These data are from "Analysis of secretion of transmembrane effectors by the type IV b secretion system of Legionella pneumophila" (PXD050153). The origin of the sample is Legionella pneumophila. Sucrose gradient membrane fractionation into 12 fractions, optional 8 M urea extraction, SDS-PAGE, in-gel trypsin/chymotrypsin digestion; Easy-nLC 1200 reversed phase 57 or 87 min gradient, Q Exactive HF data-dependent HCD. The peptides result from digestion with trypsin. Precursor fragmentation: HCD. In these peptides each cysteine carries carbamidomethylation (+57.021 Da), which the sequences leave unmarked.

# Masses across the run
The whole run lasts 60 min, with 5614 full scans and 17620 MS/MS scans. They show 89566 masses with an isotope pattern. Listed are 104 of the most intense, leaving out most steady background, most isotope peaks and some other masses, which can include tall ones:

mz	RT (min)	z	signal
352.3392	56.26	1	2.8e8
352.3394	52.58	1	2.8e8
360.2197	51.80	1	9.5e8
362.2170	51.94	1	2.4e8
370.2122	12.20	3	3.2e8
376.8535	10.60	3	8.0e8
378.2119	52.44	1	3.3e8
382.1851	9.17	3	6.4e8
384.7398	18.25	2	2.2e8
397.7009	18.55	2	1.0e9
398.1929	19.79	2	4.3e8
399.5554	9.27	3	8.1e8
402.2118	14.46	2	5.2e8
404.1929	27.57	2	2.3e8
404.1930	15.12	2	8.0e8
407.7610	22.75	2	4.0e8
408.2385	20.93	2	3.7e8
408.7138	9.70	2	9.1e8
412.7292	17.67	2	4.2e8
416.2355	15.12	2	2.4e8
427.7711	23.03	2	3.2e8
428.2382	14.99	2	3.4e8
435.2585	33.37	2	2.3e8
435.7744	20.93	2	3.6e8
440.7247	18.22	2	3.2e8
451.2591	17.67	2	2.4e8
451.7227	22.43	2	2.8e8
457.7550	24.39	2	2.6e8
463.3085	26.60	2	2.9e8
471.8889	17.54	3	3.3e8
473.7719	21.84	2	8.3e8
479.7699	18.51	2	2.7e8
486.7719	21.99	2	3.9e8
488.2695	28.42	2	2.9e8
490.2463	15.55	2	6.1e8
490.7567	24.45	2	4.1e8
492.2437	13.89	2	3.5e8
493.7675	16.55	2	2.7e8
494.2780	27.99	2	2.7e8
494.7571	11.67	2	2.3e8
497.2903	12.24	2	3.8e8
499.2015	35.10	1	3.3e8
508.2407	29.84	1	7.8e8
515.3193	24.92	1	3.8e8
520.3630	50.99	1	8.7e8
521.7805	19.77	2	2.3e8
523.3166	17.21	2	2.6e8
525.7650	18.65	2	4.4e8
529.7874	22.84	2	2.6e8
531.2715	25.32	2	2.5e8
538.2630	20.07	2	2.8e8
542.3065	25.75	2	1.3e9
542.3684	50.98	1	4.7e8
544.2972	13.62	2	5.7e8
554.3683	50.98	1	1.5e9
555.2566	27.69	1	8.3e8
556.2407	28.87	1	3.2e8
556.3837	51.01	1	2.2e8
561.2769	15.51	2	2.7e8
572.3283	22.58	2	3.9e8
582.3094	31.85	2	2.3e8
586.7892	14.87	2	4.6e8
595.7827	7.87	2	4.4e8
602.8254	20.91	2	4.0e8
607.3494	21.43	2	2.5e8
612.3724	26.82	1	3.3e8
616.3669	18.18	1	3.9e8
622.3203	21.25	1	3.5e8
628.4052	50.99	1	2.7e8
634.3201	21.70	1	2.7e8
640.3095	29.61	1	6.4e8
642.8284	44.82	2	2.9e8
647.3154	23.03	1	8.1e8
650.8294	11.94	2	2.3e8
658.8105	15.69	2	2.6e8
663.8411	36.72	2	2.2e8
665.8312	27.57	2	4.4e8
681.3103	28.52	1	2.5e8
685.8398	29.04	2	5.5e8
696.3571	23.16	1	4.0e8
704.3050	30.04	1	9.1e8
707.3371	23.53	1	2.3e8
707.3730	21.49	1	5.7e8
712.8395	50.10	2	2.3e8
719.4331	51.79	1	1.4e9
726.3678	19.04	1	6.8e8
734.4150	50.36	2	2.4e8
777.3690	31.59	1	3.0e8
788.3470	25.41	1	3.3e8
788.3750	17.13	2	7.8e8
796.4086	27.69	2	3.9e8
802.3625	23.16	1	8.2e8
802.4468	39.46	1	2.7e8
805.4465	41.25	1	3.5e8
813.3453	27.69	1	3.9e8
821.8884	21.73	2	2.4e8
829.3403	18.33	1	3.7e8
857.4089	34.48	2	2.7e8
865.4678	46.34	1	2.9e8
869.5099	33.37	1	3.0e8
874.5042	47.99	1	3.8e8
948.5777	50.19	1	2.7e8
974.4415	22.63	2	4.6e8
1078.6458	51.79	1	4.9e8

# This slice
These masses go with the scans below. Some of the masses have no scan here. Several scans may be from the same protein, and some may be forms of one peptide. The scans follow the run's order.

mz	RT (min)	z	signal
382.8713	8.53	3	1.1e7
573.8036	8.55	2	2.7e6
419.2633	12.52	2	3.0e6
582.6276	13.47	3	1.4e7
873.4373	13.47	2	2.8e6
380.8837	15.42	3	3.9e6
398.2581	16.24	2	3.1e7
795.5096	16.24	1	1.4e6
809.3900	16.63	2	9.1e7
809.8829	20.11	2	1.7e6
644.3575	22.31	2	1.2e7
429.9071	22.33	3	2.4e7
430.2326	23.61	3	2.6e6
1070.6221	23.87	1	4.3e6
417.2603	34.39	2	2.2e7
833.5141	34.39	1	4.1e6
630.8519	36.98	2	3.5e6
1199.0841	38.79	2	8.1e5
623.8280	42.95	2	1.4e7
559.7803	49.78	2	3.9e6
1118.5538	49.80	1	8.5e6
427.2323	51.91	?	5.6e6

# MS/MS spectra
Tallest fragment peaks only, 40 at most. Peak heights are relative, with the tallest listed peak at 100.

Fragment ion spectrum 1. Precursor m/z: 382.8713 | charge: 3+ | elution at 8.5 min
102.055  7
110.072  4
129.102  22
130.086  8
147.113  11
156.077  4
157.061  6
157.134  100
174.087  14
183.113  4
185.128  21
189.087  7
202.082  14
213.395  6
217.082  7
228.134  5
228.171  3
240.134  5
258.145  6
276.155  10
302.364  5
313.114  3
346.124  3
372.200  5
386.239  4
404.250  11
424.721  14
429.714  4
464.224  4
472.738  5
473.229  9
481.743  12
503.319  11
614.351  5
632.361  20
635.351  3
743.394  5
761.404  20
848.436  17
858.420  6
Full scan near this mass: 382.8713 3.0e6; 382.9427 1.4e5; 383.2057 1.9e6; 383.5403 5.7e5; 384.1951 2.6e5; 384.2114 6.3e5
Best hit: ALNSEEVKEK (confidence 99%)
From: MetQ/NlpA family lipoprotein (C3928_09225, A0A2S6EYH5)
Matched peaks:
157.134,a2
129.102,y1-H2O
185.128,b2
632.361,y5
761.404,y6
848.436,y7
202.082,int(NS)
424.721,y7^2
174.087,int(NS-CO)
481.743,y8^2
147.113,y1
404.250,y3
503.319,y4
276.155,y2
473.229,y8-NH3^2
130.086,y1-NH3
102.055,imm. E
217.082,int(SE)
189.087,int(SE-CO)
258.145,y2-H2O
743.394,y6-H2O
228.134,int(LN)
472.738,y8-H2O^2
372.200,y6-H2O^2
614.351,y5-H2O
386.239,y3-H2O
346.124,int(SEE)
228.171,int(VK)

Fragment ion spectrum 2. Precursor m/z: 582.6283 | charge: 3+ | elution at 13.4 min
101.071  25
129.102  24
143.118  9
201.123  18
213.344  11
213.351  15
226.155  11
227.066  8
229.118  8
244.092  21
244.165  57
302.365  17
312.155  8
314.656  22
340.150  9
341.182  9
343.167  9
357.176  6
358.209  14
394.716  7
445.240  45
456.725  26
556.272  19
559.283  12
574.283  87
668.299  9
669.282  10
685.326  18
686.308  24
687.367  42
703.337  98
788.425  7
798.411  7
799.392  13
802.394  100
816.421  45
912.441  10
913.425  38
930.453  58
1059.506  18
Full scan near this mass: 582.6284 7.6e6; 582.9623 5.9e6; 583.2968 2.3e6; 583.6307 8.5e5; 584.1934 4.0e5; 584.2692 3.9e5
Best hit: KNTTNSGIQDIESNPK (confidence 99%)
From: MetQ/NlpA family lipoprotein (C3928_09225, A0A2S6EYH5)
Matched peaks:
802.394,y7
703.337,b7
574.283,y5
930.453,y8
244.165,y2
445.240,b4
816.421,b8
687.367,y6
913.425,y8-NH3
456.725,y8-H2O^2
101.071,imm. Q
686.308,b7-NH3
129.102,y1-H2O
314.656,b6-H2O^2
244.092,int(QD)
556.272,y5-H2O
201.123,int(DI-CO)
1059.506,b10
685.326,b7-H2O
358.209,y3
799.392,b8-NH3
559.283,b5
226.155,y2-H2O
912.441,y8-H2O
343.167,b7-H2O^2
341.182,y3-NH3
229.118,int(DI)
798.411,b8-H2O
788.425,a8
357.176,int(IQD)

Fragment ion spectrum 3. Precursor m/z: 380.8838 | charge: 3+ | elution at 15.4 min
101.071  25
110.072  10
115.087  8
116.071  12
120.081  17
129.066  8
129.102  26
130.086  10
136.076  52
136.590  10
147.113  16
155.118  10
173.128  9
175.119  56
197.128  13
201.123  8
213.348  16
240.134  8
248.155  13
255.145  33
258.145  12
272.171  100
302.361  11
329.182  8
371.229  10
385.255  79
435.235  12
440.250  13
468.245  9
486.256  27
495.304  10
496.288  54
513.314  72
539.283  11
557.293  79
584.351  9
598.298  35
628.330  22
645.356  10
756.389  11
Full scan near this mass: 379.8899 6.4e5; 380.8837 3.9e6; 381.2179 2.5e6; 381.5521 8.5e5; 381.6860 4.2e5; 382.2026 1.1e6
Best hit: KEIDAAQLPR (confidence 99%)
From: MetQ/NlpA family lipoprotein (C3928_09225, A0A2S6EYH5)
Matched peaks:
272.171,y2
385.255,y3
557.293,b5
513.314,y4
175.119,y1
496.288,y4-NH3
255.145,y2-NH3
486.256,b4
101.071,imm. Q
628.330,b6
435.235,b8^2
258.145,b2
539.283,b5-H2O
756.389,b7
495.304,y4-H2O
371.229,b3
136.590,y2^2
584.351,y5
468.245,b4-H2O
240.134,b2-H2O

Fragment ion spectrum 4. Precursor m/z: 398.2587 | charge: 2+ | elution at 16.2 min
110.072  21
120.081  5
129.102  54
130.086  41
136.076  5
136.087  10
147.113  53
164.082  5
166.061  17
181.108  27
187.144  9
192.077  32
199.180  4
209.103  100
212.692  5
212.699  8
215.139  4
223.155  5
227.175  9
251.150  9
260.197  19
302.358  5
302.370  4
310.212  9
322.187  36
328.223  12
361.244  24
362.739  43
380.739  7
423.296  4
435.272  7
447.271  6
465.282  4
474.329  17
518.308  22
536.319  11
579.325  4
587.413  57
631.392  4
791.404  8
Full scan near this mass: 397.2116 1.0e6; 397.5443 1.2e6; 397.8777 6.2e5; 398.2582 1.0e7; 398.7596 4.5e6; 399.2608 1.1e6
Best hit: AHLITLK (confidence 99%)
From: MetQ/NlpA family lipoprotein (C3928_09225, A0A2S6EYH5)
Matched peaks:
209.103,b2
587.413,y5
129.102,y1-H2O
147.113,y1
362.739,y6^2
130.086,y1-NH3
322.187,b3
181.108,a2
361.244,y3
518.308,b5-H2O
110.072,imm. H
260.197,y2
474.329,y4
328.223,int(LIT)
536.319,b5
251.150,int(HL)
310.212,int(LIT-H2O)
187.144,int(IT-CO)
227.175,int(LI)
435.272,b4
223.155,int(HL-CO)
631.392,b6-H2O
465.282,int(HLIT)
199.180,int(LI-CO)
215.139,int(IT)

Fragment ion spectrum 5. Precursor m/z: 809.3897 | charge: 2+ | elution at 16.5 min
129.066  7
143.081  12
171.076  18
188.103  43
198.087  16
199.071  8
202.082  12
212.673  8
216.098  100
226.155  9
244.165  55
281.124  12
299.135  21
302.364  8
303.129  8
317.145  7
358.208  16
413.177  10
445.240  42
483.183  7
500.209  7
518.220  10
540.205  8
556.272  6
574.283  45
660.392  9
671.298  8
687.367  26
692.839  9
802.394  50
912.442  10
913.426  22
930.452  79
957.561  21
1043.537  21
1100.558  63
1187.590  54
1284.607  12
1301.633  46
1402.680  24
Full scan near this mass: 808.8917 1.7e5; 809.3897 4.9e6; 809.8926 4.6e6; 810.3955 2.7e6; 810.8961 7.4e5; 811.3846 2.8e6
Relative to scan 2, this peptide measures about 128.10 Da lighter. The peaks in common include scan 2's y2, y3, y5, y6, y7 and y8. Moved by the same mass: that scan's b4 to 317.145 (b3 here).
Best hit: NTTNSGIQDIESNPK (confidence 99%)
From: MetQ/NlpA family lipoprotein (C3928_09225, A0A2S6EYH5)
Matched peaks:
216.098,b2
930.452,y8
1100.558,y10
244.165,y2
1187.590,y11
802.394,y7
1301.633,y12
574.283,y5
188.103,a2
445.240,y4
687.367,y6
1402.680,y13
913.426,y8-NH3
1043.537,y9
299.135,b3-H2O
358.208,y3
198.087,b2-H2O
202.082,int(NS)
1284.607,y12-NH3
518.220,b5
413.177,b4-H2O
912.442,y8-H2O
692.839,y13-H2O^2
226.155,y2-H2O
671.298,b7-NH3
303.129,int(TNS)
199.071,b2-NH3
317.145,b3
500.209,b5-H2O
556.272,y5-H2O

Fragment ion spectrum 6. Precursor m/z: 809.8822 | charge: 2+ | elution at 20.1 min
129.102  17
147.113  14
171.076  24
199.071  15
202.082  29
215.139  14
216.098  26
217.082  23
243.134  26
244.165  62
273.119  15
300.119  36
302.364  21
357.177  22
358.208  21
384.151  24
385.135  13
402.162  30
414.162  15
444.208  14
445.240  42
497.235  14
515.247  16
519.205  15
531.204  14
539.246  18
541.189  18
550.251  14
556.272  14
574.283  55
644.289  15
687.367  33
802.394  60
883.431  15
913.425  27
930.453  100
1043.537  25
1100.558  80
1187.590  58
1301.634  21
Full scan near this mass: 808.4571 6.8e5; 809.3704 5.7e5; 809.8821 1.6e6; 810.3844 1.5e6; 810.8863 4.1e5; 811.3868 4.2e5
Compared with scan 5, this peptide measures about 0.99 Da heavier. The peaks in common include that scan's y5, y6, y7, y8, y9, y10, y11 and y12. Moved by the same mass: scan 5's b2 to 217.082, b5 to 519.205.
Best hit: N(deam)TTNSGIQDIESNPK (confidence 98%)
From: MetQ/NlpA family lipoprotein (C3928_09225, A0A2S6EYH5)
Matched peaks:
930.453,y8
1100.558,y10
244.165,y2
802.394,y7
1187.590,y11
574.283,y5
445.240,y4
300.119,b3-H2O
687.367,y6
202.082,int(NS)
913.425,y8-NH3
216.098,int(TN)
243.134,int(IE)
1043.537,y9
217.082,b2
357.177,int(IQD)
358.208,y3
1301.634,y12
129.102,y1-H2O
199.071,b2-H2O
414.162,b4-H2O
519.205,b5
147.113,y1
444.208,int(IESN)
556.272,y5-H2O
215.139,int(IE-CO)

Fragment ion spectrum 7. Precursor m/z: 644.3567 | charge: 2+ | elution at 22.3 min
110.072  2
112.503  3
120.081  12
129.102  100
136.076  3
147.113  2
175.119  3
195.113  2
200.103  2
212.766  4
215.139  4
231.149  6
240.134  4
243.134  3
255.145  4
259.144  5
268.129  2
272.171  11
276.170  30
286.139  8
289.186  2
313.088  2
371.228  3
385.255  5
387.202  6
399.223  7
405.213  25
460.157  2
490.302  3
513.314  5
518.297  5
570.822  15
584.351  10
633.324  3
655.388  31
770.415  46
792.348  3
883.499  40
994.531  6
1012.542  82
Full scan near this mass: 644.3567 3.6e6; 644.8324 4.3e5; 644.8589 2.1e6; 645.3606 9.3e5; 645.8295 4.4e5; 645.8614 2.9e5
Relative to scan 3, the neutral mass is about 147.07 Da heavier. Recurring here: that scan's y1, y2, y3, y4 and y5. Moved by the same mass: that scan's b2 to 405.213 (b3 here), b3 to 518.297 (b4 here), b4 to 633.324 (b5 here).
Best hit: FKEIDAAQLPR (confidence 99%)
From: MetQ/NlpA family lipoprotein (C3928_09225, A0A2S6EYH5)
Matched peaks:
1012.542,y9
770.415,y7
883.499,y8
655.388,y6
276.170,b2
405.213,b3
570.822,y10^2
120.081,imm. F
272.171,y2
584.351,y5
994.531,y9-H2O
387.202,b3-H2O
518.297,b4
385.255,y3
513.314,y4
259.144,b2-NH3
215.139,int(EI-CO)
255.145,y2-NH3
175.119,y1
633.324,b5
490.302,a4
243.134,int(EI)
371.228,int(KEI)
200.103,int(AQ)

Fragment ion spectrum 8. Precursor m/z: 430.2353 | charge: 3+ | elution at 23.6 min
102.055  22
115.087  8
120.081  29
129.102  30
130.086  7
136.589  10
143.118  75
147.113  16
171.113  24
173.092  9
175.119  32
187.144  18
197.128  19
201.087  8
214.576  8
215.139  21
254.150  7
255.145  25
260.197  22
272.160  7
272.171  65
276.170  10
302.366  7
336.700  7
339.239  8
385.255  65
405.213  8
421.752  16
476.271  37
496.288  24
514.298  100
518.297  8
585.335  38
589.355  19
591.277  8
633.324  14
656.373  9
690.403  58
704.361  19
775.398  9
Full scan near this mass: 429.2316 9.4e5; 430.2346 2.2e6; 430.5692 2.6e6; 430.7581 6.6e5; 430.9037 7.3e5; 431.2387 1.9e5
Against scan 7, the neutral mass is about 0.99 Da heavier. Shared peaks include scan 7's b2, b3, b4, b5, y1, y2 and y3. Shifted by that mass: that scan's y4 to 514.298, y5 to 585.335, y6 to 656.373.
Best hit: FKEIDAAQ(deam)LPR (confidence 99%)
From: MetQ/NlpA family lipoprotein (C3928_09225, A0A2S6EYH5)
Matched peaks:
514.298,y4
272.171,y2
385.255,y3
585.335,y5
175.119,y1
120.081,imm. F
255.145,y2-NH3
496.288,y4-H2O
102.055,imm. E
704.361,b6
633.324,b5
136.589,y2^2
276.170,b2
173.092,int(AQ(deam)-CO)
656.373,y6
775.398,b7
201.087,int(AQ(deam))
518.297,b4
405.213,b3

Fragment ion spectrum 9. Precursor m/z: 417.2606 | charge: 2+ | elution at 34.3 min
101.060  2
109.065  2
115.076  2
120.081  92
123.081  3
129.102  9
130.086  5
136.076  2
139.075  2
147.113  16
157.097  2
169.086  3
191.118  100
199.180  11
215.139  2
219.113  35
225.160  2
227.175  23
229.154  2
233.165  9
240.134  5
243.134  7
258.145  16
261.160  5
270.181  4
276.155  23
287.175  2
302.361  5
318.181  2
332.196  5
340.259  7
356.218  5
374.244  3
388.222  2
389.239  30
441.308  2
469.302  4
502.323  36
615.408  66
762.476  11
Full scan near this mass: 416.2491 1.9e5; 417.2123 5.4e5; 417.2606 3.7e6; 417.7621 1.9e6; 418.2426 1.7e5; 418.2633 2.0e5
Best hit: AFLLLEK (confidence 99%)
From: MetQ/NlpA family lipoprotein (C3928_09225, A0A2S6EYH5)
Matched peaks:
191.118,a2
120.081,imm. F
615.408,y5
502.323,y4
219.113,b2
389.239,y3
227.175,int(LL)
276.155,y2
258.145,y2-H2O
147.113,y1
199.180,int(LL-CO)
762.476,y6
233.165,int(FL-CO)
129.102,y1-H2O
340.259,int(LLL)
243.134,int(LE)
356.218,int(LLE)
261.160,int(FL)
130.086,y1-NH3
332.196,b3
469.302,int(LLLE)
374.244,int(FLL)
215.139,int(LE-CO)

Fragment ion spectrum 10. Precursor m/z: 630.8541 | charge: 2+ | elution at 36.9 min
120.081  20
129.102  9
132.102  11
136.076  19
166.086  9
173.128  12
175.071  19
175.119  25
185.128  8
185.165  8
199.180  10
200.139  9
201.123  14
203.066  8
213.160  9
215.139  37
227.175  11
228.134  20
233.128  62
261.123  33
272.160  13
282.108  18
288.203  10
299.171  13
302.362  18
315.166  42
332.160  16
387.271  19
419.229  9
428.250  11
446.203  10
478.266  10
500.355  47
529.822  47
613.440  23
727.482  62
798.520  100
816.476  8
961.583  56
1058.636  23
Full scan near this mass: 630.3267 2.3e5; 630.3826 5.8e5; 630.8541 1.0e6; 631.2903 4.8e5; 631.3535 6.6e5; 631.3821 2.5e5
Best hit: DSPYANIIVIR (confidence 99%)
From: MetQ/NlpA family lipoprotein (C3928_09225, A0A2S6EYH5)
Matched peaks:
798.520,y7
727.482,y6
233.128,int(PY-CO)
961.583,y8
529.822,y9^2
500.355,y4
261.123,int(PY)
175.119,y1
1058.636,y9
613.440,y5
228.134,int(NI)
387.271,y3
175.071,a2
136.076,imm. Y
282.108,b3-H2O
332.160,int(PYA)
299.171,int(ANI)
227.175,int(II)
288.203,y2
446.203,int(PYAN)
199.180,int(II-CO)
200.139,int(NI-CO)
213.160,int(IV)
203.066,b2
185.165,int(IV-CO)

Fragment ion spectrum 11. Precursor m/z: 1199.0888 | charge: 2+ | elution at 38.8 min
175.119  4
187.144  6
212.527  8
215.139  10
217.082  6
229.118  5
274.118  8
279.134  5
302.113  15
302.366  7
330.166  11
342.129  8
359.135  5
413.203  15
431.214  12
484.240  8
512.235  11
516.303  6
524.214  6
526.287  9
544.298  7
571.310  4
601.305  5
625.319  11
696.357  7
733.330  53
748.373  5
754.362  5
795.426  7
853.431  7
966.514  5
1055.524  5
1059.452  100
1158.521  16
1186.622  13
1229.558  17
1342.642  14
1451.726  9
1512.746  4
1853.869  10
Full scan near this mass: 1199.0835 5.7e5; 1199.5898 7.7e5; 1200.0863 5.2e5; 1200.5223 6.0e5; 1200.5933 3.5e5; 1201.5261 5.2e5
Best hit: TLSELPEN(deam)GIIAVPNDPSNEMR (confidence 45%) / TLSELPEN(deam)GLIAVPNDPSNEMR (confidence 45%)
I/L variants: identical fragment masses.
From: MetQ/NlpA family lipoprotein (C3928_09225, A0A2S6EYH5)
Matched peaks, taking the likeliest candidate:
1059.452,y9
733.330,y6
1229.558,y11
1158.521,y10
413.203,b4-H2O
1342.642,y12
431.214,b4
330.166,int(LSE)
512.235,int(PEN(deam)GI)
625.319,int(PEN(deam)GII)
215.139,b2
1853.869,y17
526.287,b5-H2O
342.129,int(PEN(deam))
544.298,b5
217.082,int(SE)
516.303,a5
187.144,a2
1055.524,b10
175.119,y1
1512.746,y14

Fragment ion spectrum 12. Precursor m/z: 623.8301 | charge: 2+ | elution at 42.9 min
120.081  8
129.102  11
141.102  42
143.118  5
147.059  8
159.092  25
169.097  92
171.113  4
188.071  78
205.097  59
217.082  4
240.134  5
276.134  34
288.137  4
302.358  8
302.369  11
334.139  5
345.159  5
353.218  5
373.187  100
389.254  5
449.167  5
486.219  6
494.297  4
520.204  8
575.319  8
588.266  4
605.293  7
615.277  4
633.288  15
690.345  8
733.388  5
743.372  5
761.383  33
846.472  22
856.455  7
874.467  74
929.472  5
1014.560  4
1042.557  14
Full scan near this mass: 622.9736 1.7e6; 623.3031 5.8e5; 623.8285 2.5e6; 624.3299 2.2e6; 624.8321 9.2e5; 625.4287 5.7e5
Best hit: KLFGEDAIPAW (confidence 99%)
From: MetQ/NlpA family lipoprotein (C3928_09225, A0A2S6EYH5)
Matched peaks:
373.187,y3
169.097,int(PA)
874.467,b8
205.097,y1
141.102,int(PA-CO)
276.134,y2
761.383,b7
159.092,imm. W
846.472,a8
1042.557,b10
575.319,b5
120.081,imm. F
690.345,b6
856.455,b8-H2O
733.388,a7
389.254,b3
353.218,int(AIPA)
743.372,b7-H2O
449.167,int(FGED)
334.139,int(FGE)
1014.560,a10

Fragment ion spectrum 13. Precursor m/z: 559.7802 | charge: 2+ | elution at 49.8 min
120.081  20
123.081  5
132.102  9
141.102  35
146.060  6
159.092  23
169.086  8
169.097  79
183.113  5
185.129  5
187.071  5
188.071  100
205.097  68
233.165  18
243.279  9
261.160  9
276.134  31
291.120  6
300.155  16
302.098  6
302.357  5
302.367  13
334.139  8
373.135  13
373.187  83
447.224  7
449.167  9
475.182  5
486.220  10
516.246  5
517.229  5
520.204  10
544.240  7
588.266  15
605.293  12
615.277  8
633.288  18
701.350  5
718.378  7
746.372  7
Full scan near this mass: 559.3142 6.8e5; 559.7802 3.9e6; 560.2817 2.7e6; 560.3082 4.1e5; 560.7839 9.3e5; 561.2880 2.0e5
Compared with scan 12, this peptide measures about 128.10 Da lighter. The peaks in common include scan 12's y1, y2 and y3. Shifted by that mass: that scan's b3 to 261.160 (b2 here), b5 to 447.224 (b4 here), b7 to 633.288 (b6 here), b8 to 746.372 (b7 here).
Best hit: LFGEDAIPAW (confidence 99%)
From: MetQ/NlpA family lipoprotein (C3928_09225, A0A2S6EYH5)
Matched peaks:
373.187,y3
169.097,int(PA)
205.097,y1
141.102,int(PA-CO)
276.134,y2
159.092,imm. W
120.081,imm. F
233.165,a2
633.288,b6
300.155,int(DAI)
373.135,int(GEDA)
605.293,a6
449.167,int(FGED)
261.160,b2
334.139,int(FGE)
615.277,b6-H2O
544.240,b5-H2O
718.378,a7
746.372,b7
447.224,b4
302.098,int(GED)
187.071,int(GE)
185.129,int(AI)

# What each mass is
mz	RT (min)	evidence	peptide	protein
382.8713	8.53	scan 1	ALNSEEVKEK	MetQ/NlpA family lipoprotein (A0A2S6EYH5)
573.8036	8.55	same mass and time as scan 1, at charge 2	ALNSEEVKEK	MetQ/NlpA family lipoprotein (A0A2S6EYH5)
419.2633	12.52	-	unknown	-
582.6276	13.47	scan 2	KNTTNSGIQDIESNPK	MetQ/NlpA family lipoprotein (A0A2S6EYH5)
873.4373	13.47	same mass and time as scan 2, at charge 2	KNTTNSGIQDIESNPK	MetQ/NlpA family lipoprotein (A0A2S6EYH5)
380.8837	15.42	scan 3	KEIDAAQLPR	MetQ/NlpA family lipoprotein (A0A2S6EYH5)
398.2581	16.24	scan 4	AHLITLK	MetQ/NlpA family lipoprotein (A0A2S6EYH5)
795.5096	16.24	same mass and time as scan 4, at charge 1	AHLITLK	MetQ/NlpA family lipoprotein (A0A2S6EYH5)
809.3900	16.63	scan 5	NTTNSGIQDIESNPK	MetQ/NlpA family lipoprotein (A0A2S6EYH5)
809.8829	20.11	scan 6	N(deam)TTNSGIQDIESNPK	MetQ/NlpA family lipoprotein (A0A2S6EYH5)
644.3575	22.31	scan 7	FKEIDAAQLPR	MetQ/NlpA family lipoprotein (A0A2S6EYH5)
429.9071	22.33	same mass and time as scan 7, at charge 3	FKEIDAAQLPR	MetQ/NlpA family lipoprotein (A0A2S6EYH5)
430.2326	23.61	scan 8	FKEIDAAQ(deam)LPR	MetQ/NlpA family lipoprotein (A0A2S6EYH5)
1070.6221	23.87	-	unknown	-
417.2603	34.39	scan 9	AFLLLEK	MetQ/NlpA family lipoprotein (A0A2S6EYH5)
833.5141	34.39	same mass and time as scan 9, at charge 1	AFLLLEK	MetQ/NlpA family lipoprotein (A0A2S6EYH5)
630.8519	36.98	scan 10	DSPYANIIVIR	MetQ/NlpA family lipoprotein (A0A2S6EYH5)
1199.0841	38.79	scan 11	TLSELPEN(deam)GIIAVPNDPSNEMR (I or L uncertain)	MetQ/NlpA family lipoprotein (A0A2S6EYH5)
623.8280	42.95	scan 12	KLFGEDAIPAW	MetQ/NlpA family lipoprotein (A0A2S6EYH5)
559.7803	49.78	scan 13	LFGEDAIPAW	MetQ/NlpA family lipoprotein (A0A2S6EYH5)
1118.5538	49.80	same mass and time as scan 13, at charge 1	LFGEDAIPAW	MetQ/NlpA family lipoprotein (A0A2S6EYH5)
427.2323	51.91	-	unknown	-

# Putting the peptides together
- Scans 1, 2, 3, 4, 5, 6, 7, 8, 9, 10, 11, 12 and 13: 11 peptides of MetQ/NlpA family lipoprotein (C3928_09225, A0A2S6EYH5). These scans cover residues 119-169, 173-183, 216-226, 241-250 and 253-263 of its 263 residues.